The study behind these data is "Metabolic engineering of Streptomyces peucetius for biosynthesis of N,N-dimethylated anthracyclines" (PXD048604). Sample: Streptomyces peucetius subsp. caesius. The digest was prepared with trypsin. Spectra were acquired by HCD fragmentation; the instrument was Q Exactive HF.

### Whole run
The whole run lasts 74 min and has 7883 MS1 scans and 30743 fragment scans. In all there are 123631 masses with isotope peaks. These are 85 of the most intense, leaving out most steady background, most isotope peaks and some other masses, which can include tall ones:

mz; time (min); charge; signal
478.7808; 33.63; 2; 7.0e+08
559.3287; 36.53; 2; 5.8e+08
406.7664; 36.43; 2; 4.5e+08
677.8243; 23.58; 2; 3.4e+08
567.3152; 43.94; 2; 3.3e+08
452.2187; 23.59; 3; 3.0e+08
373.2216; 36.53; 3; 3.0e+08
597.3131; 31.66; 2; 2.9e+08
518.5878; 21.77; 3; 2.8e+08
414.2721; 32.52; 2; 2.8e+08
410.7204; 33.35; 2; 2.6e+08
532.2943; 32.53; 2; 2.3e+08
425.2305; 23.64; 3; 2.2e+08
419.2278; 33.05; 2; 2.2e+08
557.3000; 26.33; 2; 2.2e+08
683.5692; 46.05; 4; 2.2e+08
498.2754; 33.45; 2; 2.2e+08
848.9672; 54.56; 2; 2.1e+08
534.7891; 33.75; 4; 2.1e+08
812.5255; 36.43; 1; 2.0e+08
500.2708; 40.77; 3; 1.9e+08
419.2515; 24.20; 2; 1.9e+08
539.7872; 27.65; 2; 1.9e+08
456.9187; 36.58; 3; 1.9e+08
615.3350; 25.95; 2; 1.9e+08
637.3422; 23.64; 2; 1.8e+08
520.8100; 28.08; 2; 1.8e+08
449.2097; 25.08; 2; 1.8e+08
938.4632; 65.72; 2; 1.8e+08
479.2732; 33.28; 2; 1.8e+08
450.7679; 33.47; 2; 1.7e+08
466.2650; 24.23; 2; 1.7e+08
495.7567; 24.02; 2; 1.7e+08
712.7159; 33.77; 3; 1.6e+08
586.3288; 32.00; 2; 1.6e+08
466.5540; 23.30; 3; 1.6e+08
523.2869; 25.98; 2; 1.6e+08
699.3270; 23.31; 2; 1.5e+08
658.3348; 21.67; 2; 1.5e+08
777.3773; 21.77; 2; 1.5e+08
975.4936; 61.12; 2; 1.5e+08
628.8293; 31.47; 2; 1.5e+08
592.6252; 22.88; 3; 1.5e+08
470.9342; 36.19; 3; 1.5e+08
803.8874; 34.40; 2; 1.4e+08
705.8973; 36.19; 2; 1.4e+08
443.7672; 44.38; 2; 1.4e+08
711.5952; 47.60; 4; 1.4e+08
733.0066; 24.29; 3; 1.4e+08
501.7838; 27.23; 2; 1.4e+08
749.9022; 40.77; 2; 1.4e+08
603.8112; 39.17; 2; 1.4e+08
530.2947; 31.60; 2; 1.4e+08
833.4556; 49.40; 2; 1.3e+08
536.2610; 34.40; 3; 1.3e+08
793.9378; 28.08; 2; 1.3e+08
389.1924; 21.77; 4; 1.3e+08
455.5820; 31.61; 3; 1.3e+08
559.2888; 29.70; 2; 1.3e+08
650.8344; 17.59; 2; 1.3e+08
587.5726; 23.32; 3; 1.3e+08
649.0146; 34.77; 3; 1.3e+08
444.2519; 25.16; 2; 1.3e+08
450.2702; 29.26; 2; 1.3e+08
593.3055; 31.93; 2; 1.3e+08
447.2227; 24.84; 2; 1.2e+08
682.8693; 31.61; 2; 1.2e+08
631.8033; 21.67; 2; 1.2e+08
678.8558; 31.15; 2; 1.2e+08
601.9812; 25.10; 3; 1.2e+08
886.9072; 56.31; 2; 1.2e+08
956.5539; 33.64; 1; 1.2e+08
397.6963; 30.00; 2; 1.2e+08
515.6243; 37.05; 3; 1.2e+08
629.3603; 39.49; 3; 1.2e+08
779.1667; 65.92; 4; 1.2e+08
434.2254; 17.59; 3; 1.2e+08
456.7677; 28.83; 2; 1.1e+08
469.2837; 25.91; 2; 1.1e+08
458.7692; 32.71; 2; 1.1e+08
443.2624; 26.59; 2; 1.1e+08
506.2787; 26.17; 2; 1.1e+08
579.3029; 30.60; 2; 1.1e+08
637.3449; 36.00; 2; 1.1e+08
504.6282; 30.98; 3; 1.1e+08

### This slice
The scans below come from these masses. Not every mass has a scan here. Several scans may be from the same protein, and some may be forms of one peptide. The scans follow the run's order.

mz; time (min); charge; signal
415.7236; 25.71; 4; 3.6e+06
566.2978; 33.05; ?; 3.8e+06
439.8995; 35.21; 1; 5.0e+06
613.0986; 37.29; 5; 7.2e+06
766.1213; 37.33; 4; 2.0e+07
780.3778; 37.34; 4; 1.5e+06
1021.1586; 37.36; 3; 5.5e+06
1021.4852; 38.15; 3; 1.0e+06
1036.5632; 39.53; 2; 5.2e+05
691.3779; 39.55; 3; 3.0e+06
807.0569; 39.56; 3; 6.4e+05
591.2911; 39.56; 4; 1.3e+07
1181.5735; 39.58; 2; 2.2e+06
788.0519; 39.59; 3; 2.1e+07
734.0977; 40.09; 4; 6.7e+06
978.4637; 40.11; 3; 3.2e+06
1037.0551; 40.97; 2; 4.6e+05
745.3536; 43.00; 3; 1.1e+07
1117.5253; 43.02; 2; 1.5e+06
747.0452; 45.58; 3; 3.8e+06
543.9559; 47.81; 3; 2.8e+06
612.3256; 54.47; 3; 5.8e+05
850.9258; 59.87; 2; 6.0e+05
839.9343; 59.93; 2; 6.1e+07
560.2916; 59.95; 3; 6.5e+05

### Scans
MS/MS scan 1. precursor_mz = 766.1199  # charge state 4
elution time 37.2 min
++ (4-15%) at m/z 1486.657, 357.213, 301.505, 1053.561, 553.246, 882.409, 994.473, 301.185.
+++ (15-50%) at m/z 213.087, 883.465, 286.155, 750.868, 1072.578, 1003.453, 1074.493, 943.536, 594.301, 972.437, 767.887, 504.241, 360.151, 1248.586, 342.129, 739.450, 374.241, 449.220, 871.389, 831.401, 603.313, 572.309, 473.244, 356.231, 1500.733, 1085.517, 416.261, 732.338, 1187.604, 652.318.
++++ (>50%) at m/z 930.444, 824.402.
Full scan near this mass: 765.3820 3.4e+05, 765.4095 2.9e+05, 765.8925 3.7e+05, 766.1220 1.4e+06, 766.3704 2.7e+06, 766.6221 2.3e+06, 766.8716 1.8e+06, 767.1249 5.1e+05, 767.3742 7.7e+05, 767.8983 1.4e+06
Rank 1: KATGVDC[+57.0215]VGDAKPDFPTDLEARDNDQVK, probability 99%
Source protein: ABC transporter substrate-binding protein (OGH68_23870, A0ABY6IDD0)
Ion assignments:
internal PD	213.087
b3	301.185
y3-H2O	356.231
y3-NH3	357.213
y3	374.241
y8(2+)	473.244
b6	572.309
y10(2+)	594.301
y5	603.313
b7	732.338
y13(2+)	750.868
y14(2+)	824.402
b8	831.401
b9-NH3	871.389
y16(2+)	930.444
b19(2+)	994.473
b10	1003.453
b11	1074.493
b21-H2O(2+)	1085.517
y10	1187.604
y13	1500.733

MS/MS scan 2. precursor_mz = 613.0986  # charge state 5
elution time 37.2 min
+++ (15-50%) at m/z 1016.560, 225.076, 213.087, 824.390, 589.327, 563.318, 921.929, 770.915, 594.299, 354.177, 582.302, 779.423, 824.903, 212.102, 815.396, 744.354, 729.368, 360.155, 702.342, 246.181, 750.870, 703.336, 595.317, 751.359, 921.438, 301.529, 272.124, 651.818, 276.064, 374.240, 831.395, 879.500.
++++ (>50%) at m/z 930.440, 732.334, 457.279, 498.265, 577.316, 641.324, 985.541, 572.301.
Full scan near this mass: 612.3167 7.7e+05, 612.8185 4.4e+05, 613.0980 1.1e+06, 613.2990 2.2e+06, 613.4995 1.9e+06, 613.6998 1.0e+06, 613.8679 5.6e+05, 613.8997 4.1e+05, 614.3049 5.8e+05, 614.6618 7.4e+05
Same neutral mass as scan 1, at another charge and at about the same time. The peaks in common include scan 1's b6, b7, b8, y3, y10(2+), y13(2+), y14(2+) and y16(2+).
Rank 1: KATGVDC[+57.0215]VGDAKPDFPTDLEARDNDQVK, probability 90%
Source protein: ABC transporter substrate-binding protein (OGH68_23870, A0ABY6IDD0)
Ion assignments:
internal PD	213.087
y2	246.181
internal GVD	272.124
internal DC[+57.0215]	276.064
internal PDF	360.155
y3	374.240
b5	457.279
b6	572.301
y10(2+)	594.299
b13-H2O(2+)	641.324
y11(2+)	651.818
y12(2+)	702.342
b7	732.334
y20(3+)	744.354
y13(2+)	750.870
y14-H2O(2+)	815.396
y14(2+)	824.390
b8	831.395
y16-H2O(2+)	921.438
y16-NH3(2+)	921.929
y16(2+)	930.440

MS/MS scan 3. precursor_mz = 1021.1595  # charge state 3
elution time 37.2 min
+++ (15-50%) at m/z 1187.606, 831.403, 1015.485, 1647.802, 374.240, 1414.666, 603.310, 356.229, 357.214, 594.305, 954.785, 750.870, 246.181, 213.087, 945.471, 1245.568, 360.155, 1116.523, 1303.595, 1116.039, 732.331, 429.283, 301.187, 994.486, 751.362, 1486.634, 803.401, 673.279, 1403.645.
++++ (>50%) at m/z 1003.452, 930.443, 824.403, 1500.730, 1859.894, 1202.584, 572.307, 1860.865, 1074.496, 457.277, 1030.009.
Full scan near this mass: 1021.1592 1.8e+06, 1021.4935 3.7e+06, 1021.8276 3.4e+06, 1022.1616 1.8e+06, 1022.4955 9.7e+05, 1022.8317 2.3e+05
Same neutral mass as scan 2, at another charge and at about the same time. Shared peaks include that scan's b7, b8, y2, y3, y10(2+), y13(2+), y14(2+) and y16(2+).
Rank 1: KATGVDC[+57.0215]VGDAKPDFPTDLEARDNDQVK, probability 99%
Source protein: ABC transporter substrate-binding protein (OGH68_23870, A0ABY6IDD0)
Ion assignments:
internal PD	213.087
y2	246.181
b3	301.187
y3-H2O	356.229
y3-NH3	357.214
internal PDF	360.155
y3	374.240
a5	429.283
b5	457.277
b6	572.307
y10(2+)	594.305
y5	603.310
internal PDFPTD	673.279
b7	732.331
y13(2+)	750.870
y14(2+)	824.403
b8	831.403
y16(2+)	930.443
y8	945.471
y26(3+)	954.785
b10	1003.452
parent-NH3(3+)	1015.485
y18(2+)	1030.009
b11	1074.496
y20(2+)	1116.039
y10	1187.606
b12	1202.584
b14	1414.666
y13	1500.730
y14	1647.802
y16	1859.894

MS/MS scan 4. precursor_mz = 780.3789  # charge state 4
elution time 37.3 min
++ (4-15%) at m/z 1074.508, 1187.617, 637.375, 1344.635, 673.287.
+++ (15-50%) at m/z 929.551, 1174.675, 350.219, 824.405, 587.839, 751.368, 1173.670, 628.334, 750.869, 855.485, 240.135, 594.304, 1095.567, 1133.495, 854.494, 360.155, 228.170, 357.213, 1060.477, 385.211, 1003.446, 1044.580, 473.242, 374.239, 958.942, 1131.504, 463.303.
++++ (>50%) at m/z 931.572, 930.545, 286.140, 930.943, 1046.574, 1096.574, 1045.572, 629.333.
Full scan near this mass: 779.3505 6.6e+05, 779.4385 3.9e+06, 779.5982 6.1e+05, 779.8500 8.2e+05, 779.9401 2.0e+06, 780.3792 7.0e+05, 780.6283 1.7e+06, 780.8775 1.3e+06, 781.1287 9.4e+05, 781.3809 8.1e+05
Rank 1: K[+57.0215]ATGVDC[+57.0215]VGDAKPDFPTDLEARDNDQVK, probability 20%; or [+57.0215]-KATGVDC[+57.0215]VGDAKPDFPTDLEARDNDQVK, probability 15%
The site of the modification is ambiguous.
Source protein: ABC transporter substrate-binding protein (OGH68_23870, A0ABY6IDD0), if the peptide is right
Ion assignments, assuming the first:
y2-H2O	228.170
b2-NH3	240.135
y3-NH3	357.213
internal PDF	360.155
y3	374.239
y8(2+)	473.242
y10(2+)	594.304
b6	629.333
internal PDFPTD	673.287
y13(2+)	750.869
y13(2+) 13C	751.368
y14(2+)	824.405
b10	1060.477
y9	1074.508
b11	1131.504
y10	1187.617

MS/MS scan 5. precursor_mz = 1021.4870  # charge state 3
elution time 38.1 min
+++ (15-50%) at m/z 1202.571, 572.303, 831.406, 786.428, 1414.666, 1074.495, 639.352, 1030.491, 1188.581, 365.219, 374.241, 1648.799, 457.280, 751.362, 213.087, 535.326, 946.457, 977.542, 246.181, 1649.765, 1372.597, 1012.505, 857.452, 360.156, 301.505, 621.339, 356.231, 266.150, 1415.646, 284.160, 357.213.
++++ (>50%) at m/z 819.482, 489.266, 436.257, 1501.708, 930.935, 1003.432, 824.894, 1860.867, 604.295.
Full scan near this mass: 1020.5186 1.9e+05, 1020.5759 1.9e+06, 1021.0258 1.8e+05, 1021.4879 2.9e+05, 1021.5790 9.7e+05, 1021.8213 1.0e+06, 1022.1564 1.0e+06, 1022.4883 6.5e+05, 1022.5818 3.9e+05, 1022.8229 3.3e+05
Compared with scan 3, the neutral mass is about 0.98 Da heavier. Recurring here: scan 3's b6, b8, b10, b11, b12, b14, y2 and y3. Shifted by that mass, divided by the ion's charge: scan 3's y5 to 604.295, y8 to 946.457, y10 to 1188.581, y13 to 1501.708, y13(2+) to 751.362.
Rank 1: KATGVDC[+57.0215]VGDAKPDFPTDLEARDN[+0.9840]DQVK, probability 98%
Source protein: ABC transporter substrate-binding protein (OGH68_23870, A0ABY6IDD0)
Ion assignments:
internal PD	213.087
y2	246.181
b3-NH3	284.160
y3-H2O	356.231
y3-NH3	357.213
internal PDF	360.156
y3	374.241
b5	457.280
y4	489.266
b6	572.303
y5	604.295
y13(2+)	751.362
y14(2+)	824.894
b8	831.406
y16(2+)	930.935
y8	946.457
b10	1003.432
y18(2+)	1030.491
b11	1074.495
y10	1188.581
b12	1202.571
b14	1414.666
y13	1501.708
y14	1648.799
y16	1860.867

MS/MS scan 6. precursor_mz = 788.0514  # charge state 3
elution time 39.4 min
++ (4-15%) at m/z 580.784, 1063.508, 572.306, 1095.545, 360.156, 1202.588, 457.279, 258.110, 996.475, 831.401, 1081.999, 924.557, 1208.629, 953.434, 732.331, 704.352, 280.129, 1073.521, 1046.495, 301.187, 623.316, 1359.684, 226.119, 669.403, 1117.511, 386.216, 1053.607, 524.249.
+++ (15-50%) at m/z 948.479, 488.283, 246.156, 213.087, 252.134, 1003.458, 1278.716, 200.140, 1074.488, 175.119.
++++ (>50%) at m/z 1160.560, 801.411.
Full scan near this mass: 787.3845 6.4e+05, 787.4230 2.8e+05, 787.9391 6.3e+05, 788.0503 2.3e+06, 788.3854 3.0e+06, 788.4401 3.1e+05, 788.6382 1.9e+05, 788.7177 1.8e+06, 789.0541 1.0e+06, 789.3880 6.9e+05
Compared with scan 1, this peptide measures about 699.32 Da lighter. Shared peaks include scan 1's b3, b6, b7, b8, b10 and b11. Shifted by that mass, divided by the ion's charge: scan 1's y10 to 488.283 (y4 here), y13 to 801.411 (y7 here), y16(2+) to 580.784 (y10(2+) here).
Rank 1: KATGVDC[+57.0215]VGDAKPDFPTDLEAR, probability 99%
Source protein: ABC transporter substrate-binding protein (OGH68_23870, A0ABY6IDD0)
Ion assignments:
y1	175.119
b2	200.140
internal PD	213.087
y2	246.156
b3	301.187
internal PDF	360.156
b5	457.279
y4	488.283
b6	572.306
y10(2+)	580.784
y6	704.352
b7	732.331
y7	801.411
b8	831.401
y8	948.479
y17(2+)	953.434
b10	1003.458
y9-NH3	1046.495
y9	1063.508
b11	1074.488
y20(2+)	1081.999
y21(2+)	1117.511
y10	1160.560
b12	1202.588
y12	1359.684

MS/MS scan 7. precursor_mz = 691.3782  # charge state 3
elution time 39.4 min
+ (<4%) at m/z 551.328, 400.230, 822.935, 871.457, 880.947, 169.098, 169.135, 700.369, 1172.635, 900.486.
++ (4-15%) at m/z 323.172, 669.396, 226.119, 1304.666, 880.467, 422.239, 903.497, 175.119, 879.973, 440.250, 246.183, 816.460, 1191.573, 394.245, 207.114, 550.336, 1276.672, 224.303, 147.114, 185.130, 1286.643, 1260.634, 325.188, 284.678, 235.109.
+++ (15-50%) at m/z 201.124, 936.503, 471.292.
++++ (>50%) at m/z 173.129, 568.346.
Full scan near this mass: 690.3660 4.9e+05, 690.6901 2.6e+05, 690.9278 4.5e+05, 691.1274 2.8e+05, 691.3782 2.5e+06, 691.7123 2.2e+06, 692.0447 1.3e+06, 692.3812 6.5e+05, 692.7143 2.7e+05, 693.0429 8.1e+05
Rank 1: TVLNNTRTPATSFTPPQVK, probability 99%
Source protein: ABC transporter substrate-binding protein (OGH68_23870, A0ABY6IDD0)
Ion assignments:
y1	147.114
internal PA	169.098
a2	173.129
b2	201.124
internal SF-CO	207.114
internal PQ	226.119
internal SF	235.109
y2	246.183
y5(2+)	284.678
internal PPQ	323.172
internal PQV	325.188
b7(2+)	400.230
internal PPQV	422.239
y4	471.292
y5-NH3	551.328
y5	568.346
y6	669.396
y7	816.460
y15(2+)	822.935
y16-NH3(2+)	871.457
y16(2+)	879.973
y16(2+) 13C	880.467
b8	900.486
y8	903.497
y17(2+)	936.503
y11	1172.635

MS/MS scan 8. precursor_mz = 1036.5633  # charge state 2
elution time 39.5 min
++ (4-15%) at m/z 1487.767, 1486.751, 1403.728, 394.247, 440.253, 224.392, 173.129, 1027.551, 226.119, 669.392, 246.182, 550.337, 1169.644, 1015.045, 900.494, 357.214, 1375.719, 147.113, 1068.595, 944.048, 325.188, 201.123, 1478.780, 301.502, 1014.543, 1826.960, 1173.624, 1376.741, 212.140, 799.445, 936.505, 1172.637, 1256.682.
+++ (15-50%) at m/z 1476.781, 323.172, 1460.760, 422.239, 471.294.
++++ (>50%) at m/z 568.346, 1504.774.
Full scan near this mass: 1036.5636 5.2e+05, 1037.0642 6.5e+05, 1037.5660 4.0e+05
Same neutral mass as scan 7, in a different charge state and at about the same time. Recurring here: scan 7's b8, y1, y2, y4, y5, y6, y11 and y17(2+).
Rank 1: TVLNNTRTPATSFTPPQVK, probability 99%
Source protein: ABC transporter substrate-binding protein (OGH68_23870, A0ABY6IDD0)
Ion assignments:
y1	147.113
a2	173.129
b2	201.123
internal PQ	226.119
y2	246.182
internal PPQ	323.172
internal PQV	325.188
y3-NH3	357.214
internal PPQV	422.239
y4	471.294
y5	568.346
y6	669.392
b7	799.445
b8	900.494
y17(2+)	936.505
parent-H2O(2+)	1027.551
b10	1068.595
b11	1169.644
y11	1172.637
b12	1256.682
b13	1403.728
a14	1476.781
b14-H2O	1486.751
b14-NH3	1487.767
b14	1504.774
b17	1826.960

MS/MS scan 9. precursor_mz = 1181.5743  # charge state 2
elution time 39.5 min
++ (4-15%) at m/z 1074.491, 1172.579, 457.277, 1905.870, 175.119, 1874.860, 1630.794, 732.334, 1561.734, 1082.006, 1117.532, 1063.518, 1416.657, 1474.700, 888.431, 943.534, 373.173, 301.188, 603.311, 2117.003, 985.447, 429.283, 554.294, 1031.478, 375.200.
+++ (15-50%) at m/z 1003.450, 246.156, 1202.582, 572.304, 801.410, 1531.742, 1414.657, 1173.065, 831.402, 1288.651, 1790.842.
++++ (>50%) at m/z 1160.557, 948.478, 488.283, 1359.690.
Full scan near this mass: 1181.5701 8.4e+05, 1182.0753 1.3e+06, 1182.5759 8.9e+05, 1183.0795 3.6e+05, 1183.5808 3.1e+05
Same neutral mass as scan 6, in a different charge state and at about the same time. Recurring here: scan 6's y2, y4, y7, y8, y10, y12, y20(2+) and y21(2+).
Rank 1: KATGVDC[+57.0215]VGDAKPDFPTDLEAR, probability 99%
Source protein: ABC transporter substrate-binding protein (OGH68_23870, A0ABY6IDD0)
Ion assignments:
y1	175.119
y2	246.156
b3	301.188
internal TGVD	373.173
y3	375.200
a5	429.283
b5	457.277
y4	488.283
b6-H2O	554.294
b6	572.304
y5	603.311
b7	732.334
y7	801.410
b8	831.402
b9	888.431
y8	948.478
b10-H2O	985.447
b10	1003.450
y19(2+)	1031.478
b11	1074.491
y20(2+)	1082.006
y21(2+)	1117.532
y10	1160.557
parent-NH3(2+)	1173.065
b12	1202.582
y11	1288.651
y12	1359.690
b14	1414.657
y14	1531.742
b15	1561.734
y15	1630.794
y16	1790.842
b18	1874.860
y17	1905.870
b20	2117.003

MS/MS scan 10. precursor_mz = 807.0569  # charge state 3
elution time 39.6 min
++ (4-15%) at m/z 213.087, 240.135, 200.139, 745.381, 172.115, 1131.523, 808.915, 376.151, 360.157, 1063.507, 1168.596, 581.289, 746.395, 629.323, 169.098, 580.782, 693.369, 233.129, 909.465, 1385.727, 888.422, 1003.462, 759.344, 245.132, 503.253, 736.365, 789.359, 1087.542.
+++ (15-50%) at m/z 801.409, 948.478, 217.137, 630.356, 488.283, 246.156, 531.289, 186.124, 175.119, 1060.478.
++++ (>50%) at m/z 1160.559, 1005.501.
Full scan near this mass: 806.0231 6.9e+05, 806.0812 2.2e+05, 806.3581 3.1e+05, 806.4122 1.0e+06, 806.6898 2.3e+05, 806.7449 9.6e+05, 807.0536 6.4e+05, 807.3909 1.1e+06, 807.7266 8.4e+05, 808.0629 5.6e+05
Rank 1: K[+57.0215]ATGVDC[+57.0215]VGDAKPDFPTDLEAR, probability 35%; or [+57.0215]-KATGVDC[+57.0215]VGDAKPDFPTDLEAR, probability 35%
The site of the modification is ambiguous.
Source protein: ABC transporter substrate-binding protein (OGH68_23870, A0ABY6IDD0), if the peptide is right
Ion assignments, assuming the first:
y1	175.119
internal AK	200.139
internal PD	213.087
b2-NH3	240.135
y2	246.156
internal PDF	360.157
y4	488.283
y10(2+)	580.782
y10(2+) 13C	581.289
b6	629.323
b7	789.359
y7	801.409
b8	888.422
y8	948.478
b10	1060.478
y9	1063.507
b11	1131.523
y10	1160.559

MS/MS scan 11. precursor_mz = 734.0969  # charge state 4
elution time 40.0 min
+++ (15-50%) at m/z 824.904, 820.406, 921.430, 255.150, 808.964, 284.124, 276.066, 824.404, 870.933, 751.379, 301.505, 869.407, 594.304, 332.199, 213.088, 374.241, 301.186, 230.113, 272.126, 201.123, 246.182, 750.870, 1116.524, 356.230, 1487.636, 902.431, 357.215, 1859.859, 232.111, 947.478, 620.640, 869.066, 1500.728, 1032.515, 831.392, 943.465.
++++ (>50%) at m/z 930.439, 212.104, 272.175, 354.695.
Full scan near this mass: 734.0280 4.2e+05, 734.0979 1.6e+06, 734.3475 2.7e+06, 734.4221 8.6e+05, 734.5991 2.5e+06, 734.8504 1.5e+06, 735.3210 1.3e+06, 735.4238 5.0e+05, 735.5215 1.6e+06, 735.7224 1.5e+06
Relative to scan 1, the neutral mass is about 128.09 Da lighter. Recurring here: that scan's y3, y10(2+), y13, y13(2+) and y14(2+). Moved by the same mass, divided by the ion's charge: that scan's b19(2+) to 930.439 (b18(2+) here).
Rank 1: ATGVDC[+57.0215]VGDAKPDFPTDLEARDNDQVK, probability 90%
Source protein: ABC transporter substrate-binding protein (OGH68_23870, A0ABY6IDD0)
Ion assignments:
b3-H2O	212.104
b3	230.113
y2	246.182
internal GVD	272.126
y3-H2O	356.230
y3-NH3	357.215
y3	374.241
y10(2+)	594.304
y16(3+)	620.640
y13(2+)	750.870
y13(2+) 13C	751.379
y14(2+)	824.404
y14(2+) 13C	824.904
y23(3+)	869.066
y23(3+) 13C	869.407
b18-H2O(2+)	921.430
b18(2+)	930.439
y13	1500.728
b18	1859.859

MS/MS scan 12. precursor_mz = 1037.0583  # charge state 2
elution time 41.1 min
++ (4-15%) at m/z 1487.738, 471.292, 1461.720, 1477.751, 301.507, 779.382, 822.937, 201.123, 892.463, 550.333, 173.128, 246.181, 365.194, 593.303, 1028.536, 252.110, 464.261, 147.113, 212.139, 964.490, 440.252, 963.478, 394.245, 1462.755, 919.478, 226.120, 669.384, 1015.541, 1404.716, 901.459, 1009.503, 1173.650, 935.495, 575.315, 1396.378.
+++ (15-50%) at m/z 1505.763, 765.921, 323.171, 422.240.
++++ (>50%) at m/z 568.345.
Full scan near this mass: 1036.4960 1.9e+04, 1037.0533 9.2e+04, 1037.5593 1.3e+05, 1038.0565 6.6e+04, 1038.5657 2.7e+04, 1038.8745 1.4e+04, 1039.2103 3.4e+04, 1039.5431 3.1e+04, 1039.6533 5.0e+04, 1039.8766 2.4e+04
Against scan 7, this peptide measures about 0.99 Da heavier. Recurring here: that scan's b2, y1, y2, y4, y5, y6 and y15(2+).
Rank 1: TVLN[+0.9840]NTRTPATSFTPPQVK, probability 70%; or TVLNN[+0.9840]TRTPATSFTPPQVK, probability 25%
The site of the modification is ambiguous.
Source protein: ABC transporter substrate-binding protein (OGH68_23870, A0ABY6IDD0)
Ion assignments, assuming the first:
y1	147.113
a2	173.128
b2	201.123
internal PQ	226.120
y2	246.181
internal PPQ	323.171
internal PPQV	422.240
y4	471.292
y5	568.345
y6	669.384
y14(2+)	765.921
y15(2+)	822.937
parent-NH3(2+)	1028.536
b13	1404.716
b14-H2O	1487.738
b14	1505.763

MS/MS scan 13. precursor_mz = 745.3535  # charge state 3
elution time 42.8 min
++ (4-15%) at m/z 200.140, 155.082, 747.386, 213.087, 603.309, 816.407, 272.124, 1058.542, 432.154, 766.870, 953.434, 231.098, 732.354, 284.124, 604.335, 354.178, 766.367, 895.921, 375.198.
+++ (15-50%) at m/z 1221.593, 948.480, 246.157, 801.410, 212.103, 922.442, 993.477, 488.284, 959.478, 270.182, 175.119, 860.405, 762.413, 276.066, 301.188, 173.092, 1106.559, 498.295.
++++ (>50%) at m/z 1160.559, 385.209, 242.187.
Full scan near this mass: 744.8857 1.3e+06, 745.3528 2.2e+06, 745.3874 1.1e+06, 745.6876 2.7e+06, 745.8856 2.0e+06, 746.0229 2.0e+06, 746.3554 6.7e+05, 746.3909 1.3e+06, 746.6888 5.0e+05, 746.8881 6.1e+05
Compared with scan 6, the neutral mass is about 128.09 Da lighter. The peaks in common include that scan's y1, y2, y4, y7, y8, y10 and y17(2+). Shifted by that mass: that scan's b3 to 173.092 (b2 here).
Rank 1: ATGVDC[+57.0215]VGDAKPDFPTDLEAR, probability 99%
Source protein: ABC transporter substrate-binding protein (OGH68_23870, A0ABY6IDD0)
Ion assignments:
b2-H2O	155.082
b2	173.092
y1	175.119
internal AK	200.140
b3-H2O	212.103
internal PD	213.087
y2	246.157
internal GVD	272.124
internal DC[+57.0215]	276.066
y3	375.198
internal GVDC[+57.0215]	432.154
y4	488.284
y5	603.309
y14(2+)	766.367
y14(2+) 13C	766.870
y7	801.410
y16(2+)	895.921
y8	948.480
y17(2+)	953.434
y10	1160.559
Probable second peptide in the scan: LSTEVVQEVEEAR, 2+, precursor 744.88. Ions: y6 732.354, y7 860.405, y8 959.478, y9 1058.542

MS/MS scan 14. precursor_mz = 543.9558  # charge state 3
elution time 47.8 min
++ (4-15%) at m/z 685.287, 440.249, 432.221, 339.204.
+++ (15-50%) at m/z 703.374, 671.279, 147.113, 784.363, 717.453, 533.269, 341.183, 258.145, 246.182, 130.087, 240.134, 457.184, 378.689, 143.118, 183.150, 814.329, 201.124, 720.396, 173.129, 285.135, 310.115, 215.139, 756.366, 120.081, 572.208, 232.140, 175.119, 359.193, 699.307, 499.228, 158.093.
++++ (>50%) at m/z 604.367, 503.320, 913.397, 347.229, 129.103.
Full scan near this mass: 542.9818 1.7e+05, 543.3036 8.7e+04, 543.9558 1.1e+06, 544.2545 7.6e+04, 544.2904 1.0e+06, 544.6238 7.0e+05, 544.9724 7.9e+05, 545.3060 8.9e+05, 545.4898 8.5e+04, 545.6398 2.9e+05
Rank 1: VDFHGDLELTGVTVK, probability 99%
Source protein: ABC transporter substrate-binding protein (OGH68_23870, A0ABY6IDD0)
Ion assignments:
immonium F	120.081
y1-H2O	129.103
y1-NH3	130.087
y1	147.113
internal VT-CO	173.129
internal VT	201.124
y4-NH3(2+)	215.139
internal TGV-H2O	240.134
y2	246.182
internal TGV	258.145
internal FH	285.135
internal HGD	310.115
y3	347.229
internal TGVT	359.193
internal DFHG	457.184
b4	499.228
y5	503.320
y6	604.367
b6	671.279
y7	717.453
a7	756.366
b7	784.363

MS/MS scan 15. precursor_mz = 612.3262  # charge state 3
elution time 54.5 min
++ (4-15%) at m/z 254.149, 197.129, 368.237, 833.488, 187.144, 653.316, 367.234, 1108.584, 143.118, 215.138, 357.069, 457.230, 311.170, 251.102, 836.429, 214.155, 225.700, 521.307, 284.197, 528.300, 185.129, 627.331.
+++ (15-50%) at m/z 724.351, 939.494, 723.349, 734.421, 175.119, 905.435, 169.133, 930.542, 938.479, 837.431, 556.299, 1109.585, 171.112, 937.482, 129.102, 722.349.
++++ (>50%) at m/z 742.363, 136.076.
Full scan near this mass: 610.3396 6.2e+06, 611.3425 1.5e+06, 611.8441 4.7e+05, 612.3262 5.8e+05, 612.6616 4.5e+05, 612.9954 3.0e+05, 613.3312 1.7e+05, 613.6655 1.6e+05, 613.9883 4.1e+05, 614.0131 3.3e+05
Rank 1: RGGWVADYPVNVNFIK, probability 99%
Source protein: ABC transporter substrate-binding protein (OGH68_23870, A0ABY6IDD0)
Ion assignments:
y1-H2O	129.102
immonium Y	136.076
internal VA-CO	143.118
internal PV-CO	169.133
internal VA	171.112
internal PV	197.129
internal PVN	311.170
b4	457.230
y4	521.307
b5	556.299
b6	627.331
b7-H2O	724.351
y6	734.421
b7	742.363
y7	833.488
b8	905.435
y8	930.542

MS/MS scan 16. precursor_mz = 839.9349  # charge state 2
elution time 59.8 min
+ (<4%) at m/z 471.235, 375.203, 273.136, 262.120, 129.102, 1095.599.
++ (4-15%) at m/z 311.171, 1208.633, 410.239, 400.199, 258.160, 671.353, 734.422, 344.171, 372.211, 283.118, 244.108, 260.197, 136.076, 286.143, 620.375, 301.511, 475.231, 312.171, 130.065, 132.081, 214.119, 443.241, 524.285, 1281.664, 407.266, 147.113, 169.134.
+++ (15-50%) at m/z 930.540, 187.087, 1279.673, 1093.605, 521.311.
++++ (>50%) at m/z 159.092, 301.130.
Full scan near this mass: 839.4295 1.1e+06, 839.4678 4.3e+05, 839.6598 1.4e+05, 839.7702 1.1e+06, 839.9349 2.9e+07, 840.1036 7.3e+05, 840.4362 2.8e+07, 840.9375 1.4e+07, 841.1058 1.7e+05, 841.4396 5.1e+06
Relative to scan 15, this peptide measures about 156.10 Da lighter. The peaks in common include that scan's y4, y6 and y8. Moved by the same mass: that scan's b4 to 301.130 (b3 here), b5 to 400.199 (b4 here), b6 to 471.235 (b5 here).
Rank 1: GGWVADYPVNVNFIK, probability 99%
Source protein: ABC transporter substrate-binding protein (OGH68_23870, A0ABY6IDD0)
Ion assignments:
y1-H2O	129.102
immonium Y	136.076
y1	147.113
immonium W	159.092
internal VN	214.119
internal GW	244.108
y2	260.197
internal NF	262.120
a3	273.136
b3-H2O	283.118
internal VAD	286.143
b3	301.130
internal PVN	311.171
internal NFI	375.203
b4	400.199
y3	407.266
internal PVNV	410.239
a5	443.241
b5	471.235
internal NVNF	475.231
y4	521.311
internal PVNVN	524.285
y5	620.375
internal PVNVNF	671.353
y6	734.422
y8	930.540
y9	1093.605
y10	1208.633
y11	1279.673

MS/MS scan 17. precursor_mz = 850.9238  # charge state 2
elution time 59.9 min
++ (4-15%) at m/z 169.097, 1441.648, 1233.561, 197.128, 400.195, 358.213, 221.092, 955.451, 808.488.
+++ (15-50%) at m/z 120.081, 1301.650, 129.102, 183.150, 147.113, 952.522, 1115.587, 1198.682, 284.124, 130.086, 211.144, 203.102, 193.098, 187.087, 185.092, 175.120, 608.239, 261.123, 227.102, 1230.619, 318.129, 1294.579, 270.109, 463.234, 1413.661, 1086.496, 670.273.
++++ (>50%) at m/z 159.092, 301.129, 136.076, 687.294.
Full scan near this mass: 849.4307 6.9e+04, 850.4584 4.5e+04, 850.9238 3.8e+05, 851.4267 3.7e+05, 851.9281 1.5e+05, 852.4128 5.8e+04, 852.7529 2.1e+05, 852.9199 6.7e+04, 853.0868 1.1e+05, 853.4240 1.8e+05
Against scan 16, this peptide measures about 21.98 Da heavier. Shared peaks include scan 16's b3, b4 and y1. Shifted by that mass: scan 16's y10 to 1230.619, y11 to 1301.650.
Rank 1: GGWVADYPVNVNFIK, carrying a sodium ion in place of a proton (+21.982 Da) at an undetermined site, probability 90%
Source protein: ABC transporter substrate-binding protein (OGH68_23870, A0ABY6IDD0)
Ion assignments:
immonium F	120.081
y1-H2O	129.102
y1-NH3	130.086
immonium Y	136.076
y1	147.113
immonium W	159.092
internal PV	197.128
internal YP	261.123
b3	301.129
b4	400.195
b6	608.239
y10	1230.619
b12	1294.579
y11	1301.650
a13	1413.661
b13	1441.648

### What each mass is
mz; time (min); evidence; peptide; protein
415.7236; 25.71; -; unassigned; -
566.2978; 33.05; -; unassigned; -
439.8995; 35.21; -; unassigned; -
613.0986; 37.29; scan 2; KATGVDC[+57.0215]VGDAKPDFPTDLEARDNDQVK; ABC transporter substrate-binding protein (A0ABY6IDD0)
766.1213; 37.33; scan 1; KATGVDC[+57.0215]VGDAKPDFPTDLEARDNDQVK; ABC transporter substrate-binding protein (A0ABY6IDD0)
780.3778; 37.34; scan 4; K[+57.0215]ATGVDC[+57.0215]VGDAKPDFPTDLEARDNDQVK (only a guess); ABC transporter substrate-binding protein (A0ABY6IDD0), if the peptide is right
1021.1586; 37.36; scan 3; KATGVDC[+57.0215]VGDAKPDFPTDLEARDNDQVK; ABC transporter substrate-binding protein (A0ABY6IDD0)
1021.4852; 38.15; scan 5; KATGVDC[+57.0215]VGDAKPDFPTDLEARDN[+0.9840]DQVK; ABC transporter substrate-binding protein (A0ABY6IDD0)
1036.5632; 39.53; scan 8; TVLNNTRTPATSFTPPQVK; ABC transporter substrate-binding protein (A0ABY6IDD0)
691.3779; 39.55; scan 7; TVLNNTRTPATSFTPPQVK; ABC transporter substrate-binding protein (A0ABY6IDD0)
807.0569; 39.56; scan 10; K[+57.0215]ATGVDC[+57.0215]VGDAKPDFPTDLEAR (only a guess); ABC transporter substrate-binding protein (A0ABY6IDD0), if the peptide is right
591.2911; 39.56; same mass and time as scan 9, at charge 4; KATGVDC[+57.0215]VGDAKPDFPTDLEAR; ABC transporter substrate-binding protein (A0ABY6IDD0)
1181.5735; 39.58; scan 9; KATGVDC[+57.0215]VGDAKPDFPTDLEAR; ABC transporter substrate-binding protein (A0ABY6IDD0)
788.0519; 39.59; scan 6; KATGVDC[+57.0215]VGDAKPDFPTDLEAR; ABC transporter substrate-binding protein (A0ABY6IDD0)
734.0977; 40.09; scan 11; ATGVDC[+57.0215]VGDAKPDFPTDLEARDNDQVK; ABC transporter substrate-binding protein (A0ABY6IDD0)
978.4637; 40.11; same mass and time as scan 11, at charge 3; ATGVDC[+57.0215]VGDAKPDFPTDLEARDNDQVK; ABC transporter substrate-binding protein (A0ABY6IDD0)
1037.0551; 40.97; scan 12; TVLN[+0.9840]NTRTPATSFTPPQVK (site uncertain); ABC transporter substrate-binding protein (A0ABY6IDD0)
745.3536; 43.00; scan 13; ATGVDC[+57.0215]VGDAKPDFPTDLEAR; ABC transporter substrate-binding protein (A0ABY6IDD0)
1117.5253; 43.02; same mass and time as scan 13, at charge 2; ATGVDC[+57.0215]VGDAKPDFPTDLEAR; ABC transporter substrate-binding protein (A0ABY6IDD0)
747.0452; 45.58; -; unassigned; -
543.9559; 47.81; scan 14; VDFHGDLELTGVTVK; ABC transporter substrate-binding protein (A0ABY6IDD0)
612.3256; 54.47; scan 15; RGGWVADYPVNVNFIK; ABC transporter substrate-binding protein (A0ABY6IDD0)
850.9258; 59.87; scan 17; GGWVADYPVNVNFIK + a sodium ion in place of a proton (+21.982 Da) (site open); ABC transporter substrate-binding protein (A0ABY6IDD0)
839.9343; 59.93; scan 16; GGWVADYPVNVNFIK; ABC transporter substrate-binding protein (A0ABY6IDD0)
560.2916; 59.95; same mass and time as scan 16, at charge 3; GGWVADYPVNVNFIK; ABC transporter substrate-binding protein (A0ABY6IDD0)

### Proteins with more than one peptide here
- Scans 1, 2, 3, 5, 6, 7, 8, 9, 11, 12, 13, 14, 15, 16 and 17: 8 peptides of ABC transporter substrate-binding protein (OGH68_23870, A0ABY6IDD0). These scans cover residues 332-350, 405-432, 436-451 and 524-538 of its 538 residues. Scans 4 and 10 may belong here too.